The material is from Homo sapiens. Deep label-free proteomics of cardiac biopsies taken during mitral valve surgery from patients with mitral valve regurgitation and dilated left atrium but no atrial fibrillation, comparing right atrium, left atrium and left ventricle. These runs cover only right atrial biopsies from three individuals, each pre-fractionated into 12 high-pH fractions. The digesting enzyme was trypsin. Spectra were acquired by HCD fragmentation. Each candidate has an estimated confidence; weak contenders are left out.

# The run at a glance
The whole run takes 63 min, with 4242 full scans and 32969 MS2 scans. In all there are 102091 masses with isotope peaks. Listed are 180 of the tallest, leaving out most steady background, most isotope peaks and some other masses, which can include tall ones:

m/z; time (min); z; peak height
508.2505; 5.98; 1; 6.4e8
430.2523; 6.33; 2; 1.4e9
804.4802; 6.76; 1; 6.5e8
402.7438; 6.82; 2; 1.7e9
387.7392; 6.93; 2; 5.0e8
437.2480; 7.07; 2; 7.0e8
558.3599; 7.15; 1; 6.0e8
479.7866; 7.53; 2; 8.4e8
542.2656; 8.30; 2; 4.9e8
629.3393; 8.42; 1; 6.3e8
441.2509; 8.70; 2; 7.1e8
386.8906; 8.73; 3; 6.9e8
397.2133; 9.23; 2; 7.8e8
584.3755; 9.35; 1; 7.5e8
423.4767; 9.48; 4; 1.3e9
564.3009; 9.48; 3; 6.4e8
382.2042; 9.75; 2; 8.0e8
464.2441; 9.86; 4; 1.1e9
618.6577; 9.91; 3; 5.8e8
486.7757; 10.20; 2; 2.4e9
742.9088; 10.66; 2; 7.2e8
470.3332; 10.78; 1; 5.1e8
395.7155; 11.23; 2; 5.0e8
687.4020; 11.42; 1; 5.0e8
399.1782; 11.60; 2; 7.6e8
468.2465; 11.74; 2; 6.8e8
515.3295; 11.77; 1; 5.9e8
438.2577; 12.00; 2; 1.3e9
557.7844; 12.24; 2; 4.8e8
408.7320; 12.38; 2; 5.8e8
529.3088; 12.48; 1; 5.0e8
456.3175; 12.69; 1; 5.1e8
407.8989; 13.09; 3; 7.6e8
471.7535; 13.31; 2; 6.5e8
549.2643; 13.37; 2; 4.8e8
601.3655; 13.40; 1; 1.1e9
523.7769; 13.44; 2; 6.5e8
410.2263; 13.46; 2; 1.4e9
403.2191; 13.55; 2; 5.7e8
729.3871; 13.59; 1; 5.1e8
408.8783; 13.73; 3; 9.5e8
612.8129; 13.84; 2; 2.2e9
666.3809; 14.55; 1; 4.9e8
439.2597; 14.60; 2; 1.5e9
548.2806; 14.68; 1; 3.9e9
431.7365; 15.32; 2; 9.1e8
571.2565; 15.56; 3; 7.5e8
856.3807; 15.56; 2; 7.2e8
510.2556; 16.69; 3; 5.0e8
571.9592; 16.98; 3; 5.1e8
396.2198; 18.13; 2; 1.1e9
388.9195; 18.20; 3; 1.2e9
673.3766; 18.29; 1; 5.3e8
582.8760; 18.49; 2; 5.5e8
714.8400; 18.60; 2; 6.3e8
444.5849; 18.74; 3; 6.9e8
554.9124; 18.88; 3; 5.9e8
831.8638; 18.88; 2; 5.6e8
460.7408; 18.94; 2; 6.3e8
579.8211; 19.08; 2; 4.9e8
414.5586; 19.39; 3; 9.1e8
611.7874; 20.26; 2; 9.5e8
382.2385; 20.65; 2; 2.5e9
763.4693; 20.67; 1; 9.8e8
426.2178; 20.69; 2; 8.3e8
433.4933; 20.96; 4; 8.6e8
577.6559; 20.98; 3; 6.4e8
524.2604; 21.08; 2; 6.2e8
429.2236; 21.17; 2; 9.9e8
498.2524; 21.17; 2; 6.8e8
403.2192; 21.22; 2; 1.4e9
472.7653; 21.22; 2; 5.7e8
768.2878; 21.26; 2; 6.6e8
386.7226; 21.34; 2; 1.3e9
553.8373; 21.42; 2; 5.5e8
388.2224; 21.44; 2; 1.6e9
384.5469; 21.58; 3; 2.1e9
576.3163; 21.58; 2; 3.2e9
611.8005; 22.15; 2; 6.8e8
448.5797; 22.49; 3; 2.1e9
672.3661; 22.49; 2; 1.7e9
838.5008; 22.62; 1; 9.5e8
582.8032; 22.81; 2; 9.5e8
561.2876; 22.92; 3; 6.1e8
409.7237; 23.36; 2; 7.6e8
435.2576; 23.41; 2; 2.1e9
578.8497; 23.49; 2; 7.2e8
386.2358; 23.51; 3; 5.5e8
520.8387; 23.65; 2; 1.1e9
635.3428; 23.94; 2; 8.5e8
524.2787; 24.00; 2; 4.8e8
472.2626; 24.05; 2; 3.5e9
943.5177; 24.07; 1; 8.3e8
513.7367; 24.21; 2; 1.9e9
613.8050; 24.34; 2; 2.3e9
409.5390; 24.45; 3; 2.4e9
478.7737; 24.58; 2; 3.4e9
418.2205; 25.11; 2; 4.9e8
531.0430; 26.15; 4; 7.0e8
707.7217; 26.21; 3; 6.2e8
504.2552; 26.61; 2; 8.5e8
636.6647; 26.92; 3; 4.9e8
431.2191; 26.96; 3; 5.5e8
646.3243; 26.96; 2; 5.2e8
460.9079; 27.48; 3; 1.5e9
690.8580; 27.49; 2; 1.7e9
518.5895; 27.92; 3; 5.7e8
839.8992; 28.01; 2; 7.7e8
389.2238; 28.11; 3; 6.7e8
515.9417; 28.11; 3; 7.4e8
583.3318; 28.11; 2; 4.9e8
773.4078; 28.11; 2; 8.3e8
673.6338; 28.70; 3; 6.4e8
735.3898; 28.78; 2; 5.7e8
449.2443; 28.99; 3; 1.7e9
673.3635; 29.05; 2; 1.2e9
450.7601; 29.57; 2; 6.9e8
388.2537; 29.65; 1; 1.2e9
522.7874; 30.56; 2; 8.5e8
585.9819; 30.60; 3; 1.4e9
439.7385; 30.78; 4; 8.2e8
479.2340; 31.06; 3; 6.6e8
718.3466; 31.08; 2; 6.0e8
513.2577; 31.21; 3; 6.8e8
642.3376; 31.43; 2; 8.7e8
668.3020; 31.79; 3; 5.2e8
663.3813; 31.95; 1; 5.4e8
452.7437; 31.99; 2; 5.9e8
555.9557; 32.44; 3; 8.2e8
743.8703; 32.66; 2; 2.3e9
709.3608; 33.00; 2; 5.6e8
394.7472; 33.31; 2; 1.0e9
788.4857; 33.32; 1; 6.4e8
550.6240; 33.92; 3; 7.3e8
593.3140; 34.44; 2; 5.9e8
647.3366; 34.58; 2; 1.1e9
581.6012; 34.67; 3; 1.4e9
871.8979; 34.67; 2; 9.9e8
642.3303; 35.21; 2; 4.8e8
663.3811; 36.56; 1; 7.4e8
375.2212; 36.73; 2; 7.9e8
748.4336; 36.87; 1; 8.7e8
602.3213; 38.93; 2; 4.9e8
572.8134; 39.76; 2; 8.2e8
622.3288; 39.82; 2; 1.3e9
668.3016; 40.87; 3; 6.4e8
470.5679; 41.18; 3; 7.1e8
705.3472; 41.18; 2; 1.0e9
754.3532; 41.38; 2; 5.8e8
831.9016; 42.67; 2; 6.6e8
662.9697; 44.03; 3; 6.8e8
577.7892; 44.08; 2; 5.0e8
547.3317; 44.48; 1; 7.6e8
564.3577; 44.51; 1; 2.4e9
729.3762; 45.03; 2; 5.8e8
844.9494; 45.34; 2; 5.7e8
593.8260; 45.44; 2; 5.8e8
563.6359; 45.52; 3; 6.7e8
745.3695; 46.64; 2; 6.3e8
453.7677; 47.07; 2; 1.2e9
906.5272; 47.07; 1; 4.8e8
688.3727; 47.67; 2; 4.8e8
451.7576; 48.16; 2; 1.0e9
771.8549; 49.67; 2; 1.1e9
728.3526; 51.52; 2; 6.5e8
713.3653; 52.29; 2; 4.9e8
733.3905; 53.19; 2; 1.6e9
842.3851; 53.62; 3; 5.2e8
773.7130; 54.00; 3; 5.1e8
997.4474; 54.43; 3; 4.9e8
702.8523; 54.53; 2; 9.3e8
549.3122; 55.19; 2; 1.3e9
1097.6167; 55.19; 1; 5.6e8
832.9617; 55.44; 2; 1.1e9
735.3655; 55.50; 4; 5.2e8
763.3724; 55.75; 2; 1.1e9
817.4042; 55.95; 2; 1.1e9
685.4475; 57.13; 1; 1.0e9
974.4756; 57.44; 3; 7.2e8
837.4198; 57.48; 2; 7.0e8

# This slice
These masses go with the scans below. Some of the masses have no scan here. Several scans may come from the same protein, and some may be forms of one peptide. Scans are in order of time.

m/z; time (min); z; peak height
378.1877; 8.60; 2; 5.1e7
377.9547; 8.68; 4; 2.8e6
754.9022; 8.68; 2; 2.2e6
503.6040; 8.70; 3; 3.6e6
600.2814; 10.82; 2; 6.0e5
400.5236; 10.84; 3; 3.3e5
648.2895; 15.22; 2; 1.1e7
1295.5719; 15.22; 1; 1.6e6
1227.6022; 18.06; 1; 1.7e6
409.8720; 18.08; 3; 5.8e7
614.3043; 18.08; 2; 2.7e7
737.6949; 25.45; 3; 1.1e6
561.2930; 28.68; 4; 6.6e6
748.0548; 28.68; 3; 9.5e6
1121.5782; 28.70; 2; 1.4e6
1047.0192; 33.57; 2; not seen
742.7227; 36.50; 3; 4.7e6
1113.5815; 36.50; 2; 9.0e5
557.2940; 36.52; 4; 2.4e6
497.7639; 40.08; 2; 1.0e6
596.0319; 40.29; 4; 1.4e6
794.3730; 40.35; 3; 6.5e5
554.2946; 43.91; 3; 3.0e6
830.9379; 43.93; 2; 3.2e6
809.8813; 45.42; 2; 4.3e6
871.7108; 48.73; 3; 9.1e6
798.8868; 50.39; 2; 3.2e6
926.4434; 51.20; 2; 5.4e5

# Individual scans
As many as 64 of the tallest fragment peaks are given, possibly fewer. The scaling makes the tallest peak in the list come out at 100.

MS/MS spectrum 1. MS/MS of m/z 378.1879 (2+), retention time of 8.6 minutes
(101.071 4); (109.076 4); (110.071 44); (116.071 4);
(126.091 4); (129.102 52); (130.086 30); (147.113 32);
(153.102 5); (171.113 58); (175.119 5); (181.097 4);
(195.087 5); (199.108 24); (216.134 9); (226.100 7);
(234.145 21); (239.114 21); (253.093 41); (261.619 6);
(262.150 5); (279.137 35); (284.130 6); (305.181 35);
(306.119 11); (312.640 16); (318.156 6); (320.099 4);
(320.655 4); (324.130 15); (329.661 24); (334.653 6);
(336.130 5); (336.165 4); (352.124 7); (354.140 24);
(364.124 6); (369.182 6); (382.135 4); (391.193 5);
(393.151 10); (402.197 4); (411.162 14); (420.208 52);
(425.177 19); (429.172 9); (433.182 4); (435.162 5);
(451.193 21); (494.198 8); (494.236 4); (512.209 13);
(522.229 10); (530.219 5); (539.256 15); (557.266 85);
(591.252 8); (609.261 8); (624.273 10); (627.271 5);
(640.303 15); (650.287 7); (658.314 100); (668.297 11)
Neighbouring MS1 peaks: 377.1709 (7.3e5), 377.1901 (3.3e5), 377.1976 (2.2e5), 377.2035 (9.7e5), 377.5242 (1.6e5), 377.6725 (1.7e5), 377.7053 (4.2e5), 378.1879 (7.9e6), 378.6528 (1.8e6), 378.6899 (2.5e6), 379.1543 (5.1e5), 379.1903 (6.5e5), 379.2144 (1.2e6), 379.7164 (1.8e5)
Explained peaks:
| m/z | ion |
|---|---|
| 147.113 | y_1 |
| 234.145 | y_2 |
| 305.181 | y_3 |
| 354.140 | b_3 |
| 451.193 | b_4 |
| 226.100 | b_4++ |
| 522.229 | b_5 |
| 261.619 | b_5++ |
| 609.261 | b_6 |
| 129.102 | y_1-H2O |
| 130.086 | y_1-NH3 |
| 216.134 | y_2-H2O |
| 336.130 | b_3-H2O |
| 433.182 | b_4-H2O |
| 591.252 | b_6-H2O |
| 239.114 | a_2 |
| 494.236 | a_5 |
| 369.182 | parent-H2O++ |
| 110.071 | imm. H |
Candidates:
* HESPASK, likely, 65%
* HDTGTPK, unlikely, 20%
* none of these, unlikely, 15%
The fragments do not clearly separate these candidates.
Source protein: Chromodomain-helicase-DNA-binding protein 5 (CHD5, Q8TDI0), if the peptide is right

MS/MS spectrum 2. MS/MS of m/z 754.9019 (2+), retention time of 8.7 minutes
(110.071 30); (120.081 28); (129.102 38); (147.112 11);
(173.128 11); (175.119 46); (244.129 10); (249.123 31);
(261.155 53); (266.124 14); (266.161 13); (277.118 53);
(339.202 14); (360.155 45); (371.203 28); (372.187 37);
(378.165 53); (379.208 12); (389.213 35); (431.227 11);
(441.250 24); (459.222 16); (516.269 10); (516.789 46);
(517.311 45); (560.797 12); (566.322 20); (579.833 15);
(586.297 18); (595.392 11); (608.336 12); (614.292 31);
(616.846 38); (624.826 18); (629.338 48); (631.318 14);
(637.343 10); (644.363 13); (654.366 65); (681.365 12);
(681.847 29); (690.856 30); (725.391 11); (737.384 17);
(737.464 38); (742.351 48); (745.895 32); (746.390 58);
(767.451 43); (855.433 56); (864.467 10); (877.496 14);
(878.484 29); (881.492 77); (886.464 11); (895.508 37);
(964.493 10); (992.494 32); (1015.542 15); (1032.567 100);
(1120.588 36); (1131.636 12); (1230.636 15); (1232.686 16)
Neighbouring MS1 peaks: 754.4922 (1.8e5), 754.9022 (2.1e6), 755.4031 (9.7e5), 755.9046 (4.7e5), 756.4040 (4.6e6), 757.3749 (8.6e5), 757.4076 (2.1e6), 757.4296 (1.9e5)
Explained peaks:
| m/z | ion |
|---|---|
| 147.112 | y_1 |
| 261.155 | y_2 |
| 389.213 | y_3 |
| 517.311 | y_4 |
| 654.366 | y_5 |
| 767.451 | y_6 |
| 895.508 | y_7 |
| 1032.567 | y_8 |
| 516.789 | y_8++ |
| 1131.636 | y_9 |
| 566.322 | y_9++ |
| 1232.686 | y_10 |
| 616.846 | y_10++ |
| 681.365 | y_11++ |
| 277.118 | b_2 |
| 378.165 | b_3 |
| 614.292 | b_5 |
| 742.351 | b_6 |
| 855.433 | b_7 |
| 992.494 | b_8 |
| 1120.588 | b_9 |
| 560.797 | b_9++ |
| 624.826 | b_10++ |
| 681.847 | b_11++ |
| 129.102 | y_1-H2O |
| 244.129 | y_2-NH3 |
| 371.203 | y_3-H2O |
| 372.187 | y_3-NH3 |
| 637.343 | y_5-NH3 |
| 878.484 | y_7-NH3 |
| 1015.542 | y_8-NH3 |
| 608.336 | y_10-NH3++ |
| 360.155 | b_3-H2O |
| 459.222 | b_4-H2O |
| 1230.636 | b_10-H2O |
| 249.123 | a_2 |
| 586.297 | a_5 |
| 964.493 | a_8 |
| 745.895 | parent-H2O++ |
| 746.390 | parent-NH3++ |
| 266.124 | HQ internal |
| 266.161 | HK internal |
| 379.208 | HQI internal |
| 516.269 | HQIH internal |
| 110.071 | imm. H |
| 120.081 | imm. F |
Candidates:
* FETVHQIHKQNK, confident, 99%
Source protein: 55 kDa erythrocyte membrane protein (MPP1, Q00013)

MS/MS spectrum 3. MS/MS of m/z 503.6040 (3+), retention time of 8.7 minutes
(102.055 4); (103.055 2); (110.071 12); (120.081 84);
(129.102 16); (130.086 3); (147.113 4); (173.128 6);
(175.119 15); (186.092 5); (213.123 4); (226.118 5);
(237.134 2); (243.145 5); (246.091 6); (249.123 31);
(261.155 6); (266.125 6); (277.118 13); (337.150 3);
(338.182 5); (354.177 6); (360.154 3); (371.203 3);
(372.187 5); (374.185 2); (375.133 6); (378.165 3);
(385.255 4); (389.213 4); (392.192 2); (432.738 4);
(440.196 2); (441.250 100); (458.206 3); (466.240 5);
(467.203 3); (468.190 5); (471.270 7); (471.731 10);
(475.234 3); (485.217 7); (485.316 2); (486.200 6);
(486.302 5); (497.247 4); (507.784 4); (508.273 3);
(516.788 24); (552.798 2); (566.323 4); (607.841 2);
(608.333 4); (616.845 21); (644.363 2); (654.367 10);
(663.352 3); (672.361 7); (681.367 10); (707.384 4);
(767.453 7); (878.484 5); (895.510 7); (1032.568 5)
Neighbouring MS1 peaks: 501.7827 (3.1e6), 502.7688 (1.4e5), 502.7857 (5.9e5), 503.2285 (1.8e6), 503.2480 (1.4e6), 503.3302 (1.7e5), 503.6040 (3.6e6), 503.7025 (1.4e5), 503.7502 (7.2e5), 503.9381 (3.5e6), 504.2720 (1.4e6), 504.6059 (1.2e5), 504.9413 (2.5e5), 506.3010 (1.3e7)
The same neutral mass as scan 2, at another charge and at about the same time. The peaks in common include scan 2's y_5, y_6, y_7, y_8, y_8++, y_9++, y_10++ and y_11++.
Explained peaks:
| m/z | ion |
|---|---|
| 147.113 | y_1 |
| 261.155 | y_2 |
| 389.213 | y_3 |
| 654.367 | y_5 |
| 767.453 | y_6 |
| 895.510 | y_7 |
| 1032.568 | y_8 |
| 516.788 | y_8++ |
| 566.323 | y_9++ |
| 616.845 | y_10++ |
| 681.367 | y_11++ |
| 277.118 | b_2 |
| 378.165 | b_3 |
| 129.102 | y_1-H2O |
| 130.086 | y_1-NH3 |
| 243.145 | y_2-H2O |
| 371.203 | y_3-H2O |
| 372.187 | y_3-NH3 |
| 878.484 | y_7-NH3 |
| 508.273 | y_8-NH3++ |
| 607.841 | y_10-H2O++ |
| 608.333 | y_10-NH3++ |
| 672.361 | y_11-H2O++ |
| 360.154 | b_3-H2O |
| 249.123 | a_2 |
| 237.134 | VH internal |
| 266.125 | HQ internal |
| 338.182 | TVH internal |
| 466.240 | TVHQ internal |
| 102.055 | imm. E |
| 110.071 | imm. H |
| 120.081 | imm. F |
Candidates:
* FETVHQIHKQNK, confident, 99%
Source protein: 55 kDa erythrocyte membrane protein (MPP1, Q00013)

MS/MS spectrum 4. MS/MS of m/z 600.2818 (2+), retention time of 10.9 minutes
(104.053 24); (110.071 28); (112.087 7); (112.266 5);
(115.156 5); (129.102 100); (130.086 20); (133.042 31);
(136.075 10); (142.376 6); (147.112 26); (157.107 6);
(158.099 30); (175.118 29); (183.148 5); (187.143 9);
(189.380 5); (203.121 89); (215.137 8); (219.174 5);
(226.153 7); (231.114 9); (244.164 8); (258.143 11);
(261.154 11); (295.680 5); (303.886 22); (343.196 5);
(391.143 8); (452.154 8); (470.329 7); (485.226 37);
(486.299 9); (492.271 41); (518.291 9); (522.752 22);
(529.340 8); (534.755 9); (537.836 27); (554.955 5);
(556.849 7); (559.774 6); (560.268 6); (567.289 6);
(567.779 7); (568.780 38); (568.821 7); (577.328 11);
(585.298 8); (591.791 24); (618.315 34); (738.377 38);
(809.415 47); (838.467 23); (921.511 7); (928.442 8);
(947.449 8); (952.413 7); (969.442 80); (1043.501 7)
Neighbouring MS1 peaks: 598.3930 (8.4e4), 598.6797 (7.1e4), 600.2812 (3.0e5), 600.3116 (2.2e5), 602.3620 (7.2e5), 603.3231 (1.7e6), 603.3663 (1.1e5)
Explained peaks:
| m/z | ion |
|---|---|
| 147.112 | y_1 |
| 261.154 | y_3 |
| 518.291 | y_5 |
| 738.377 | y_7 |
| 809.415 | y_8 |
| 969.442 | y_9 |
| 485.226 | y_9++ |
| 534.755 | y_10++ |
| 231.114 | b_2 |
| 391.143 | b_3 |
| 129.102 | y_1-H2O |
| 130.086 | y_1-NH3 |
| 952.413 | y_9-NH3 |
| 203.121 | a_2 |
| 104.053 | imm. M |
| 133.042 | imm. C(cam) |
| 136.075 | imm. Y |
Candidates:
* MVC[+57.0215]AGYKEGGK, confident, 99%
Source protein: Plasma kallikrein (KLKB1, P03952)

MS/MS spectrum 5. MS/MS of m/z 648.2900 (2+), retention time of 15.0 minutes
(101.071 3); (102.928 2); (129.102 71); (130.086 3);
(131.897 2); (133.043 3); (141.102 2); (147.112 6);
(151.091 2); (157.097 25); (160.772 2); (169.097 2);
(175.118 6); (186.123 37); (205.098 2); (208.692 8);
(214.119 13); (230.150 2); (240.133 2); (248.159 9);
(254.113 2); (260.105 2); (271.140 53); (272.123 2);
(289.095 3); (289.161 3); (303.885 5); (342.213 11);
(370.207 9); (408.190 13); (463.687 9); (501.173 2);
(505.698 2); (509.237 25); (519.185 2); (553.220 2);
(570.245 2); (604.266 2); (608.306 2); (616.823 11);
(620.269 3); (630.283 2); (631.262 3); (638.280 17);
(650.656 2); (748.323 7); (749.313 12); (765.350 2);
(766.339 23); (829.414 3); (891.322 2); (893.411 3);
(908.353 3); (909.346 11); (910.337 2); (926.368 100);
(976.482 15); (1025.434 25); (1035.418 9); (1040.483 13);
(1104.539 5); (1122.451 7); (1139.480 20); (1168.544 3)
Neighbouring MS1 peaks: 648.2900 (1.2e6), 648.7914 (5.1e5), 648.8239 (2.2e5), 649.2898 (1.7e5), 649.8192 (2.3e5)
Explained peaks:
| m/z | ion |
|---|---|
| 147.112 | y_1 |
| 248.159 | y_2 |
| 408.190 | y_3 |
| 509.237 | y_4 |
| 638.280 | y_5 |
| 766.339 | y_6 |
| 926.368 | y_7 |
| 463.687 | y_7++ |
| 1025.434 | y_8 |
| 1139.480 | y_9 |
| 570.245 | y_9++ |
| 157.097 | b_2 |
| 271.140 | b_3 |
| 370.207 | b_4 |
| 130.086 | y_1-NH3 |
| 230.150 | y_2-H2O |
| 620.269 | y_5-H2O |
| 748.323 | y_6-H2O |
| 749.313 | y_6-NH3 |
| 908.353 | y_7-H2O |
| 909.346 | y_7-NH3 |
| 1122.451 | y_9-NH3 |
| 254.113 | b_3-NH3 |
| 129.102 | a_2 |
| 342.213 | a_4 |
| 186.123 | VN-CO internal |
| 214.119 | VN internal |
| 260.105 | VC[+57.0215] internal |
| 289.095 | C[+57.0215]Q internal |
| 519.185 | C[+57.0215]QET internal |
| 101.071 | imm. Q |
| 133.043 | imm. C(cam) |
Candidates:
* GVNVC[+57.0215]QETC[+57.0215]TK, confident, 99%
Source protein: Plasma kallikrein (KLKB1, P03952)

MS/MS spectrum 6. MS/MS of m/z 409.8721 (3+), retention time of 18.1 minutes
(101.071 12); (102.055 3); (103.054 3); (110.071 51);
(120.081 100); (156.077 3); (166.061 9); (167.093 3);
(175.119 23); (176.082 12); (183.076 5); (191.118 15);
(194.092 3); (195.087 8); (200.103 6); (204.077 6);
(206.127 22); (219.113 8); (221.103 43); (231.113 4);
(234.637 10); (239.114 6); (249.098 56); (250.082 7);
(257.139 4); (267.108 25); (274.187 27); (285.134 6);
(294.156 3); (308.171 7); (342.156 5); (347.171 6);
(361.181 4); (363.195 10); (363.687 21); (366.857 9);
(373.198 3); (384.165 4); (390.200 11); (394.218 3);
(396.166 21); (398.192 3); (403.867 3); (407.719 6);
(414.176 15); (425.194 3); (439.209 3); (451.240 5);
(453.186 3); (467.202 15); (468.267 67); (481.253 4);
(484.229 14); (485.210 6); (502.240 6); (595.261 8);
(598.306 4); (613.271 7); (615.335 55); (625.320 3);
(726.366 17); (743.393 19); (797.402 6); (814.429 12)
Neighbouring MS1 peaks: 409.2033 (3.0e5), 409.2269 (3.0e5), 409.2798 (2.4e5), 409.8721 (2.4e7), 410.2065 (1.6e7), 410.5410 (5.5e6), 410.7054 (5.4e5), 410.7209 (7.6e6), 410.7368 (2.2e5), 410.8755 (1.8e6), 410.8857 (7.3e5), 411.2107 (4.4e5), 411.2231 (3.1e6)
Explained peaks:
| m/z | ion |
|---|---|
| 175.119 | y_1 |
| 274.187 | y_2 |
| 206.127 | y_3++ |
| 468.267 | y_4 |
| 234.637 | y_4++ |
| 615.335 | y_5 |
| 308.171 | y_5++ |
| 743.393 | y_6 |
| 814.429 | y_7 |
| 407.719 | y_7++ |
| 481.253 | y_8++ |
| 366.857 | y_9+++ |
| 267.108 | b_2 |
| 414.176 | b_3 |
| 485.210 | b_4 |
| 613.271 | b_5 |
| 394.218 | y_3-NH3 |
| 451.240 | y_4-NH3 |
| 598.306 | y_5-NH3 |
| 726.366 | y_6-NH3 |
| 363.687 | y_6-NH3++ |
| 797.402 | y_7-NH3 |
| 249.098 | b_2-H2O |
| 396.166 | b_3-H2O |
| 467.202 | b_4-H2O |
| 595.261 | b_5-H2O |
| 102.055 | a_1 |
| 239.114 | a_2 |
| 403.867 | parent-H2O+++ |
| 167.093 | GH-CO internal |
| 191.118 | FA-CO internal |
| 195.087 | GH internal |
| 200.103 | AQ internal |
| 219.113 | FA internal |
| 257.139 | HF-CO internal |
| 285.134 | HF internal |
| 294.156 | GHV internal |
| 342.156 | FGH internal |
| 347.171 | FAQ internal |
| 484.229 | HFAQ internal |
| 101.071 | imm. Q |
| 110.071 | imm. H |
| 120.081 | imm. F |
Candidates:
* EHFAQFGHVR, confident, 99%
Source protein: SRA stem-loop-interacting RNA-binding protein, mitochondrial (SLIRP, Q9GZT3)

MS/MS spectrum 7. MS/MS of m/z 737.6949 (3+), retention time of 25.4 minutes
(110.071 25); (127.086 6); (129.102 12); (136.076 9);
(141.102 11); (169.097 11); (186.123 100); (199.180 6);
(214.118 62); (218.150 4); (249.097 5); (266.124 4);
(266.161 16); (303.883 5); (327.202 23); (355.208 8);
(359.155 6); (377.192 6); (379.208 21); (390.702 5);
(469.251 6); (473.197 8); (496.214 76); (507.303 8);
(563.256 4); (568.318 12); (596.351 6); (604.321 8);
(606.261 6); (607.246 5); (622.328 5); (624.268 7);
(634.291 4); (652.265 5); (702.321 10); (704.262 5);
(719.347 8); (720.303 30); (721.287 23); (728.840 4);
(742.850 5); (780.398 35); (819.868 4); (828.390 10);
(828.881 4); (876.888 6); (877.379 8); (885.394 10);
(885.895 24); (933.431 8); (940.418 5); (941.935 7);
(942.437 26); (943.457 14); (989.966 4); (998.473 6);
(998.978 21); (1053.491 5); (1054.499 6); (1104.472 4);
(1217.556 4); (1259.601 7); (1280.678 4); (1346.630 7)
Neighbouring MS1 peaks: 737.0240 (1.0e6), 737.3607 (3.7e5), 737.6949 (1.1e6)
Explained peaks: no assignments
Candidates: no reliable match

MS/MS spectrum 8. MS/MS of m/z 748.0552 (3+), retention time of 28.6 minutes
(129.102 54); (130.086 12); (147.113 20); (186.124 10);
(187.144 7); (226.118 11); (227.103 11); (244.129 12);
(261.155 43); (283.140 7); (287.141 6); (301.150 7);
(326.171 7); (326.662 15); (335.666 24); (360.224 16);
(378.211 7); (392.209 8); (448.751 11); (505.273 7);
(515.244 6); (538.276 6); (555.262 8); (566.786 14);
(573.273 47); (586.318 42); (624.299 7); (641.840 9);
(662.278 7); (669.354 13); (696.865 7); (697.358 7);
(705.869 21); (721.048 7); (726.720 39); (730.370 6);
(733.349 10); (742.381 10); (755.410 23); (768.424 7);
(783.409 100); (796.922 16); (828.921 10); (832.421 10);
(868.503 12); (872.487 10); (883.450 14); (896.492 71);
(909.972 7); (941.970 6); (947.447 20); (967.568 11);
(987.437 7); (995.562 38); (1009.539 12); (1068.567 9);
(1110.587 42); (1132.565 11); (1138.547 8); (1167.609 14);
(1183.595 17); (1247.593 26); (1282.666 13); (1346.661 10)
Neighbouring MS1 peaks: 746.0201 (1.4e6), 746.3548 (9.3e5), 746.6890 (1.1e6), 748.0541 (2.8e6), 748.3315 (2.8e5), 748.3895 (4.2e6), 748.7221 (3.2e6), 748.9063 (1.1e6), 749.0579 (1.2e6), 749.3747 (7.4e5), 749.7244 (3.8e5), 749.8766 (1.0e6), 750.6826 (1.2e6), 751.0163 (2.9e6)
Explained peaks:
| m/z | ion |
|---|---|
| 147.113 | y_1 |
| 261.155 | y_2 |
| 360.224 | y_3 |
| 586.318 | y_5 |
| 733.349 | y_6 |
| 832.421 | y_7 |
| 947.447 | y_8 |
| 538.276 | y_9++ |
| 1132.565 | y_10 |
| 566.786 | y_10++ |
| 1247.593 | y_11 |
| 624.299 | y_11++ |
| 1346.661 | y_12 |
| 730.370 | y_13++ |
| 573.273 | b_5 |
| 287.141 | b_5++ |
| 335.666 | b_6++ |
| 783.409 | b_7 |
| 392.209 | b_7++ |
| 896.492 | b_8 |
| 448.751 | b_8++ |
| 995.562 | b_9 |
| 1110.587 | b_10 |
| 1167.609 | b_11 |
| 705.869 | b_13++ |
| 755.410 | b_14++ |
| 828.921 | b_15++ |
| 941.970 | b_17++ |
| 129.102 | y_1-H2O |
| 130.086 | y_1-NH3 |
| 244.129 | y_2-NH3 |
| 669.354 | y_6-CH4SO |
| 768.424 | y_7-CH4SO |
| 883.450 | y_8-CH4SO |
| 1068.567 | y_10-CH4SO |
| 1183.595 | y_11-CH4SO |
| 1282.666 | y_12-CH4SO |
| 555.262 | b_5-H2O |
| 326.662 | b_6-H2O++ |
| 696.865 | b_13-H2O++ |
| 697.358 | b_13-NH3++ |
| 868.503 | a_8 |
| 967.568 | a_9 |
| 726.720 | parent-CH4SO+++ |
| 742.381 | parent-NH3+++ |
| 186.124 | GK internal |
| 227.103 | PE internal |
| 301.150 | DGK internal |
| 326.171 | PEV internal |
Candidates:
* NRSNTPILVDGKDVM[+15.9949]PEVNK, confident, 99%
Source protein: Glucose-6-phosphate isomerase (GPI, P06744)

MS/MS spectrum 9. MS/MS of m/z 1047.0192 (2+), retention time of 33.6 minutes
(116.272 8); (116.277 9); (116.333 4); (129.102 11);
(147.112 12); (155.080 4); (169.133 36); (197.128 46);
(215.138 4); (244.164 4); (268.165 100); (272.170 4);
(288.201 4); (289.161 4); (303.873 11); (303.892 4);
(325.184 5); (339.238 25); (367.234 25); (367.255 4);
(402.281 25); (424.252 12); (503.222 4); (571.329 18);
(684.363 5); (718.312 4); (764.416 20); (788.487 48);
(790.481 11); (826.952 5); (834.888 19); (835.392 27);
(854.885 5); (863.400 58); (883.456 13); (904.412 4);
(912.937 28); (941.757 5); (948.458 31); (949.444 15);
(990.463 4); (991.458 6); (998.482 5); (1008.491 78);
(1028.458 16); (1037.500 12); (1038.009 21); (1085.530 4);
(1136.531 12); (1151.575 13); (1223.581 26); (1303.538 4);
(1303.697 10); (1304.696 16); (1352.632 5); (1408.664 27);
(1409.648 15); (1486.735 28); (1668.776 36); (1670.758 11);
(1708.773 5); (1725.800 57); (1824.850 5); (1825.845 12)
Explained peaks:
| m/z | ion |
|---|---|
| 147.112 | y_1 |
| 402.281 | y_3 |
| 1008.491 | y_8 |
| 1223.581 | y_10 |
| 1408.664 | y_12 |
| 1668.776 | y_14 |
| 834.888 | y_14++ |
| 1725.800 | y_15 |
| 863.400 | y_15++ |
| 1824.850 | y_16 |
| 912.937 | y_16++ |
| 948.458 | y_17++ |
| 197.128 | b_2 |
| 268.165 | b_3 |
| 367.234 | b_4 |
| 424.252 | b_5 |
| 684.363 | b_7 |
| 129.102 | y_1-H2O |
| 991.458 | y_8-NH3 |
| 1708.773 | y_15-NH3 |
| 854.885 | y_15-NH3++ |
| 169.133 | a_2 |
| 339.238 | a_4 |
| 1037.500 | parent-H2O++ |
| 1038.009 | parent-NH3++ |
| 155.080 | GP internal |
| 325.184 | AVGP internal |
| 835.392 | y_14++ isotope |
| 1825.845 | y_16 isotope |
Candidates:
* PVAVGPYGQSQPSC[+57.0215]FDRVK as its M+1 isotope, confident, 99%
Source protein: Reactive oxygen species modulator 1 (ROMO1, P60602)

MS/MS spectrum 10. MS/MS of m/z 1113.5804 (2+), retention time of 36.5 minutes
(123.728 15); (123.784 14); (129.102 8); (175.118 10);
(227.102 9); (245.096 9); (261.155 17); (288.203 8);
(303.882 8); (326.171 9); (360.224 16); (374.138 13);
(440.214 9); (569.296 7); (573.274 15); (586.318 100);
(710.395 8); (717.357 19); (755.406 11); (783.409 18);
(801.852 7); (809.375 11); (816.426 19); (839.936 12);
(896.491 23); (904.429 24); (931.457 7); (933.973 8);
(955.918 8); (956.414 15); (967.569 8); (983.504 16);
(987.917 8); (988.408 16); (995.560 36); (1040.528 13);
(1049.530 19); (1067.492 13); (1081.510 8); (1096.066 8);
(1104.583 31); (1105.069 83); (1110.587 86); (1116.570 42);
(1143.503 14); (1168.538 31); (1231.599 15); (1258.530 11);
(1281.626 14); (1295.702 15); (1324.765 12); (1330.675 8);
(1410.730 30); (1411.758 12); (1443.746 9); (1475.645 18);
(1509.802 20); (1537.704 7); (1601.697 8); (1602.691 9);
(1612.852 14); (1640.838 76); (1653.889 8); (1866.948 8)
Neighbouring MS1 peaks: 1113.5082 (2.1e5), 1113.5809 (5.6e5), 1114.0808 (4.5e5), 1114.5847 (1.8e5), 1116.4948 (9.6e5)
Compared with scan 8, the neutral mass is about 16.00 Da lighter. Shared peaks include scan 8's b_7, b_8, b_9, b_10, b_14++, y_2, y_3 and y_5. Moved by the same mass, divided by the ion's charge: that scan's b_17++ to 933.973, y_6 to 717.357, y_7 to 816.426, y_8 to 931.457, y_10 to 1116.570.
Explained peaks:
| m/z | ion |
|---|---|
| 261.155 | y_2 |
| 360.224 | y_3 |
| 586.318 | y_5 |
| 717.357 | y_6 |
| 816.426 | y_7 |
| 931.457 | y_8 |
| 1116.570 | y_10 |
| 1231.599 | y_11 |
| 1330.675 | y_12 |
| 1443.746 | y_13 |
| 1653.889 | y_15 |
| 573.274 | b_5 |
| 783.409 | b_7 |
| 896.491 | b_8 |
| 995.560 | b_9 |
| 1110.587 | b_10 |
| 1295.702 | b_12 |
| 1410.730 | b_13 |
| 1509.802 | b_14 |
| 755.406 | b_14++ |
| 1640.838 | b_15 |
| 1866.948 | b_17 |
| 933.973 | b_17++ |
| 983.504 | b_18++ |
| 1040.528 | b_19++ |
| 129.102 | y_1-H2O |
| 569.296 | y_5-NH3 |
| 967.569 | a_9 |
| 1612.852 | a_15 |
| 1104.583 | parent-H2O++ |
| 1105.069 | parent-NH3++ |
| 227.102 | PE internal |
| 326.171 | PEV internal |
| 440.214 | PEVN internal |
Candidates:
* NRSNTPILVDGKDVMPEVNK, confident, 99%
Source protein: Glucose-6-phosphate isomerase (GPI, P06744)

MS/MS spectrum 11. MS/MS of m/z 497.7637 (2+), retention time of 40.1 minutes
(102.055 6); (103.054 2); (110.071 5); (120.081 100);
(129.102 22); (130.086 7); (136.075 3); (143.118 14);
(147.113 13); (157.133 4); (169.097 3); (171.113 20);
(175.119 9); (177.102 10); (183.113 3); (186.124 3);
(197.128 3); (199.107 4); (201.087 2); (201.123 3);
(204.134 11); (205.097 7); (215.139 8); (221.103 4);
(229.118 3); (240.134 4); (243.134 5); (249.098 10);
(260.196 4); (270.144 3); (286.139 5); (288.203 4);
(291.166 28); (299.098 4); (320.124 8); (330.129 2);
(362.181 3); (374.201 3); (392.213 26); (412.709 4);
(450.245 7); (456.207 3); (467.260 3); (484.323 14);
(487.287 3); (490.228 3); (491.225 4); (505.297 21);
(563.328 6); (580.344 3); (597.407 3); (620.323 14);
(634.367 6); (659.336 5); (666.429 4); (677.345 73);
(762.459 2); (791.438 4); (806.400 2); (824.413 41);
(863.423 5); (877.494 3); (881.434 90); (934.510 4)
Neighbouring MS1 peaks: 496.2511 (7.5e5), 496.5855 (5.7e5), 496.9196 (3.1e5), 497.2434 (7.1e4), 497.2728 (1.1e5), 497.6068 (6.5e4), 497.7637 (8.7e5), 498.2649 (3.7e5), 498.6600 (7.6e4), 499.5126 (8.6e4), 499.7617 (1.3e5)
Explained peaks:
| m/z | ion |
|---|---|
| 147.113 | y_1 |
| 204.134 | y_2 |
| 291.166 | y_3 |
| 392.213 | y_4 |
| 505.297 | y_5 |
| 620.323 | y_6 |
| 677.345 | y_7 |
| 824.413 | y_8 |
| 412.709 | y_8++ |
| 881.434 | y_9 |
| 171.113 | b_2 |
| 490.228 | b_5 |
| 129.102 | y_1-H2O |
| 130.086 | y_1-NH3 |
| 186.124 | y_2-H2O |
| 374.201 | y_4-H2O |
| 487.287 | y_5-H2O |
| 659.336 | y_7-H2O |
| 806.400 | y_8-H2O |
| 863.423 | y_9-H2O |
| 143.118 | a_2 |
| 177.102 | GF-CO internal |
| 197.128 | LT-H2O internal |
| 201.123 | DL-CO internal |
| 205.097 | GF internal |
| 215.139 | LT internal |
| 229.118 | DL internal |
| 286.139 | GDL internal |
| 320.124 | FGD internal |
| 120.081 | imm. F |
Candidates:
* LGFGDLTSGK, confident, 99%
Source protein: Cytochrome c oxidase assembly protein COX19 (COX19, Q49B96)

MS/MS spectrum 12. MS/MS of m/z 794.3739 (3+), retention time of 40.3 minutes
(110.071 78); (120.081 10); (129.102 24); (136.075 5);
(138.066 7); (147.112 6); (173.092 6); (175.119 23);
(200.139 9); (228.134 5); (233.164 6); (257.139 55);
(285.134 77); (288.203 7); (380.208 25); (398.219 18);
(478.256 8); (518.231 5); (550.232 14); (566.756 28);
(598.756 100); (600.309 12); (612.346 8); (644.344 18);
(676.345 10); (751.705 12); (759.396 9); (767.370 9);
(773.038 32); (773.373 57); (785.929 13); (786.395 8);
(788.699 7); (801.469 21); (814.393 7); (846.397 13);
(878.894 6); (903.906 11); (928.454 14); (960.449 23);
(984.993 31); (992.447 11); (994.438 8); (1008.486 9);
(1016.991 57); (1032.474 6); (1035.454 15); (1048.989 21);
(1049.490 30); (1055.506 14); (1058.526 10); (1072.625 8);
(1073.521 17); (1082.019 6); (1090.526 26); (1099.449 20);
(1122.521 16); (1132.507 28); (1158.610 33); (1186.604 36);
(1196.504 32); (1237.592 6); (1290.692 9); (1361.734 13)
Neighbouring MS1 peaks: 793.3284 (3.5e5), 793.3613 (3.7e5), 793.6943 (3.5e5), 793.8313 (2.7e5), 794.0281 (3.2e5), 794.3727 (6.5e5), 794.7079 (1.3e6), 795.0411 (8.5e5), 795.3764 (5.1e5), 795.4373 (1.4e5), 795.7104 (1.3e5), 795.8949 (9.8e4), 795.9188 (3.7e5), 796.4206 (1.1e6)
Explained peaks:
| m/z | ion |
|---|---|
| 175.119 | y_1 |
| 478.256 | y_3 |
| 676.345 | y_10++ |
| 992.447 | y_15++ |
| 1048.989 | y_16++ |
| 1122.521 | y_17++ |
| 285.134 | b_2 |
| 398.219 | b_3 |
| 644.344 | y_10-CH4SO++ |
| 960.449 | y_15-CH4SO++ |
| 1016.991 | y_16-CH4SO++ |
| 1090.526 | y_17-CH4SO++ |
| 380.208 | b_3-H2O |
| 257.139 | a_2 |
| 773.038 | parent-CH4SO+++ |
| 788.699 | parent-NH3+++ |
| 518.231 | M[+15.9949]LEQ internal |
| 110.071 | imm. H |
| 120.081 | imm. F |
| 773.373 | parent-CH4SO+++ isotope |
| 1049.490 | y_16++ isotope |
Candidates:
* HFILDEC[+57.0215]DKM[+15.9949]LEQLDM[+15.9949]RR, probable, 90%
Source protein: Spliceosome RNA helicase DDX39B (DDX39B, Q13838)

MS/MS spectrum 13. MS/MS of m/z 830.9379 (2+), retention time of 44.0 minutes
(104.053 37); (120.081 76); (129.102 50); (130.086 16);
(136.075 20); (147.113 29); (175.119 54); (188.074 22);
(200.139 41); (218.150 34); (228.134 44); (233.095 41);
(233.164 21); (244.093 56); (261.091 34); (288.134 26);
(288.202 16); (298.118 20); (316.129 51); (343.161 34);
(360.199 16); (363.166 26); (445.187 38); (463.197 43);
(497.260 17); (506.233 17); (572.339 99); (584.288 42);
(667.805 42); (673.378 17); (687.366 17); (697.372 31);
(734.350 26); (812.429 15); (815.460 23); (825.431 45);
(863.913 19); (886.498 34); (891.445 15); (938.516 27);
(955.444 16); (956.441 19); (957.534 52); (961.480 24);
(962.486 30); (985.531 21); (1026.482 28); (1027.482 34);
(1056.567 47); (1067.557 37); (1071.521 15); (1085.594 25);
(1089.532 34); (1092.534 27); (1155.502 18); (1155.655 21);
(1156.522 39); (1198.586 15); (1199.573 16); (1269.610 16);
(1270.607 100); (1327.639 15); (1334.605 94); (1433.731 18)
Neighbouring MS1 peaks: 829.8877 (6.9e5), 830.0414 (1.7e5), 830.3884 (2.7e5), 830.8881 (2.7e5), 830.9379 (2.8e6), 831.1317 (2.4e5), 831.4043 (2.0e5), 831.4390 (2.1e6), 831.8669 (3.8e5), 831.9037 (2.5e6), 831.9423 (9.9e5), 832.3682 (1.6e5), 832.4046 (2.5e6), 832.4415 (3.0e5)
Explained peaks:
| m/z | ion |
|---|---|
| 147.113 | y_1 |
| 218.150 | y_2 |
| 572.339 | y_6 |
| 687.366 | y_7 |
| 815.460 | y_8 |
| 886.498 | y_9 |
| 957.534 | y_10 |
| 1085.594 | y_11 |
| 673.378 | y_13++ |
| 316.129 | b_2 |
| 463.197 | b_3 |
| 1089.532 | b_9 |
| 129.102 | y_1-H2O |
| 130.086 | y_1-NH3 |
| 200.139 | y_2-H2O |
| 298.118 | b_2-H2O |
| 445.187 | b_3-H2O |
| 1071.521 | b_9-H2O |
| 1327.639 | b_12-NH3 |
| 288.134 | a_2 |
| 120.081 | imm. F |
Candidates:
* EWFLQAAKDPSAVAK, confident, 99%
Source protein: Glucose-6-phosphate isomerase (GPI, P06744)

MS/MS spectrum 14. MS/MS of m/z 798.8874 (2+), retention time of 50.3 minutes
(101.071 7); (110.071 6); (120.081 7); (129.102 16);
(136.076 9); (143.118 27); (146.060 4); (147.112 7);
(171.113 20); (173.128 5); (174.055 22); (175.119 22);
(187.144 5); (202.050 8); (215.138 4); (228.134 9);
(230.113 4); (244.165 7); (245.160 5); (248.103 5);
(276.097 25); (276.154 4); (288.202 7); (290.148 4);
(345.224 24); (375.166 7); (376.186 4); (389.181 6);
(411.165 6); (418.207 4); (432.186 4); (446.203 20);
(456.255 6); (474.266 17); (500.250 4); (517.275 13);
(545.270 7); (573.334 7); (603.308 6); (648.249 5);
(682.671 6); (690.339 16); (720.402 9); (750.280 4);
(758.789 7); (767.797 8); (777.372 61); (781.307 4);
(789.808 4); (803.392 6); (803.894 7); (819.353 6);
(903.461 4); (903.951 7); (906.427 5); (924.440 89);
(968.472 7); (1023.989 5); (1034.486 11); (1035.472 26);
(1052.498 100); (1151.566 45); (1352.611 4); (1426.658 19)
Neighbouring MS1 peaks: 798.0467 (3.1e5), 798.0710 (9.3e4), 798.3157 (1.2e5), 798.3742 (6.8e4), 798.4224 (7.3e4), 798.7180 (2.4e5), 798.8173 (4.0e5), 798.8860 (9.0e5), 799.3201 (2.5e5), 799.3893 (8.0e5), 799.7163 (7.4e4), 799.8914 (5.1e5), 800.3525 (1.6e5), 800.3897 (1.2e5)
Explained peaks:
| m/z | ion |
|---|---|
| 175.119 | y_1 |
| 288.202 | y_2 |
| 345.224 | y_3 |
| 474.266 | y_4 |
| 603.308 | y_5 |
| 690.339 | y_6 |
| 777.372 | y_7 |
| 924.440 | y_8 |
| 1052.498 | y_9 |
| 1151.566 | y_10 |
| 1426.658 | y_12 |
| 171.113 | b_2 |
| 228.134 | b_3 |
| 446.203 | b_4 |
| 545.270 | b_5 |
| 456.255 | y_4-H2O |
| 906.427 | y_8-H2O |
| 1034.486 | y_9-H2O |
| 1035.472 | y_9-NH3 |
| 1352.611 | y_11-NH3 |
| 143.118 | a_2 |
| 418.207 | a_4 |
| 517.275 | a_5 |
| 248.103 | GW[+31.9898]-CO internal |
| 276.097 | GW[+31.9898] internal |
| 375.166 | GW[+31.9898]V internal |
| 389.181 | LGW[+31.9898] internal |
| 101.071 | imm. Q |
| 120.081 | imm. F |
Candidates:
* GLGW[+31.9898]VQFSSEEGLR, probable, 90%
Source protein: SRA stem-loop-interacting RNA-binding protein, mitochondrial (SLIRP, Q9GZT3)

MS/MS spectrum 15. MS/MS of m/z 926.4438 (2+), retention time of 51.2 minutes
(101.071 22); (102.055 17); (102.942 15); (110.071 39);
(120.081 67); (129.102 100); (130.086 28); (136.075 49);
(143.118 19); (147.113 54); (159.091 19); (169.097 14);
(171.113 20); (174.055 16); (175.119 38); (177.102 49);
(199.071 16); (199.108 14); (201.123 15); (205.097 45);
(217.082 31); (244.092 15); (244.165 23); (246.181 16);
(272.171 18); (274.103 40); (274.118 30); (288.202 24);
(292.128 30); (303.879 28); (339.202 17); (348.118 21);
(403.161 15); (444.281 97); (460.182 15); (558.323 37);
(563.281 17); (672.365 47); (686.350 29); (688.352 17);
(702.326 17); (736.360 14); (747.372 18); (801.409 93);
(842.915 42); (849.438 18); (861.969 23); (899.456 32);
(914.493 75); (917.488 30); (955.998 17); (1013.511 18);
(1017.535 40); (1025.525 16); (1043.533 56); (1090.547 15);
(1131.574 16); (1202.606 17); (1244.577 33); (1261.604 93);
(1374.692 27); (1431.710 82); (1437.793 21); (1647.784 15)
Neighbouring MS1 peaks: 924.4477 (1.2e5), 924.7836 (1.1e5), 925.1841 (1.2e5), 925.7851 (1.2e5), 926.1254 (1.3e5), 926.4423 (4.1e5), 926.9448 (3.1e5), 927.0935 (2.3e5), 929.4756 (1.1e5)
Explained peaks:
| m/z | ion |
|---|---|
| 147.113 | y_1 |
| 246.181 | y_2 |
| 444.281 | y_4 |
| 558.323 | y_5 |
| 672.365 | y_6 |
| 801.409 | y_7 |
| 914.493 | y_8 |
| 1043.533 | y_9 |
| 1261.604 | y_10 |
| 1374.692 | y_11 |
| 1431.710 | y_12 |
| 1647.784 | y_14 |
| 205.097 | b_2 |
| 292.128 | b_3 |
| 129.102 | y_1-H2O |
| 130.086 | y_1-NH3 |
| 1025.525 | y_9-H2O |
| 1244.577 | y_10-NH3 |
| 274.118 | b_3-H2O |
| 403.161 | b_4-H2O |
| 460.182 | b_5-H2O |
| 177.102 | a_2 |
| 143.118 | GL-CO internal |
| 171.113 | GL internal |
| 199.071 | SE-H2O internal |
| 199.108 | PT internal |
| 201.123 | TV internal |
| 217.082 | SE internal |
| 244.092 | EN internal |
| 274.103 | SEG internal |
| 348.118 | W[+31.9898]E internal |
| 102.055 | imm. E |
| 120.081 | imm. F |
| 159.091 | imm. W |
Candidates:
* GFSEGLW[+31.9898]EIENNPTVK, probable, 90%
Source protein: Hepatoma-derived growth factor (HDGF, P51858)

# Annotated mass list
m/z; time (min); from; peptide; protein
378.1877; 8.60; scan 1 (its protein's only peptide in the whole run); HESPASK (uncertain); CHD5, if the peptide is right (rests on one peptide)
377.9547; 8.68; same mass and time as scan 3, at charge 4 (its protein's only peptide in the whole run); FETVHQIHKQNK; MPP1 (rests on one peptide)
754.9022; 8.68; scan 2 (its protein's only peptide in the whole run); FETVHQIHKQNK; MPP1 (rests on one peptide)
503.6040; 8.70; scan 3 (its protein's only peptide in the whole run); FETVHQIHKQNK; MPP1 (rests on one peptide)
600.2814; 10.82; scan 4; MVC[+57.0215]AGYKEGGK; KLKB1
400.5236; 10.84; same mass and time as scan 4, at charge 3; MVC[+57.0215]AGYKEGGK; KLKB1
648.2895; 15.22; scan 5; GVNVC[+57.0215]QETC[+57.0215]TK; KLKB1
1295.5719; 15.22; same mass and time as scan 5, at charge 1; GVNVC[+57.0215]QETC[+57.0215]TK; KLKB1
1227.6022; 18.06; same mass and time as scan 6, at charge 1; EHFAQFGHVR; SLIRP
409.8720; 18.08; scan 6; EHFAQFGHVR; SLIRP
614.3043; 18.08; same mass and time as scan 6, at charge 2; EHFAQFGHVR; SLIRP
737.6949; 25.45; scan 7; unlabelled; -
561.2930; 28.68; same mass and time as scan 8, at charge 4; NRSNTPILVDGKDVM[+15.9949]PEVNK; GPI
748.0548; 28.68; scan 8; NRSNTPILVDGKDVM[+15.9949]PEVNK; GPI
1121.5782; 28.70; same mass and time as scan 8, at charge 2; NRSNTPILVDGKDVM[+15.9949]PEVNK; GPI
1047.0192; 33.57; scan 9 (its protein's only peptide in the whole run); PVAVGPYGQSQPSC[+57.0215]FDRVK as its M+1 isotope; ROMO1 (rests on one peptide)
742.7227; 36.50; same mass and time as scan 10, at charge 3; NRSNTPILVDGKDVMPEVNK; GPI
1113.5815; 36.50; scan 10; NRSNTPILVDGKDVMPEVNK; GPI
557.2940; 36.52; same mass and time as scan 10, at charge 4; NRSNTPILVDGKDVMPEVNK; GPI
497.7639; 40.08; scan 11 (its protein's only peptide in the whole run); LGFGDLTSGK; COX19 (rests on one peptide)
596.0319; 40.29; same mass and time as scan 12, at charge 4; HFILDEC[+57.0215]DKM[+15.9949]LEQLDM[+15.9949]RR; DDX39B
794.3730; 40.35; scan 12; HFILDEC[+57.0215]DKM[+15.9949]LEQLDM[+15.9949]RR; DDX39B
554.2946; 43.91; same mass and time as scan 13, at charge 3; EWFLQAAKDPSAVAK; GPI
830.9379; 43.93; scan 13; EWFLQAAKDPSAVAK; GPI
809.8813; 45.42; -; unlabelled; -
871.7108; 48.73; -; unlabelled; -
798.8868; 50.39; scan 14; GLGW[+31.9898]VQFSSEEGLR; SLIRP
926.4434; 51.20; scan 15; GFSEGLW[+31.9898]EIENNPTVK; HDGF

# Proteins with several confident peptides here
- Scans 4 and 5: 2 peptides of Plasma kallikrein (KLKB1, P03952). These scans cover residues 314-324 and 561-571 of its 638 residues.
- Scans 6 and 14: 2 peptides of SRA stem-loop-interacting RNA-binding protein, mitochondrial (SLIRP, Q9GZT3). These scans cover residues 37-46 and 61-74 of its 109 residues.
- Scans 8, 10 and 13: 2 peptides of Glucose-6-phosphate isomerase (GPI, P06744). These scans cover residues 105-124 and 227-241 of its 558 residues.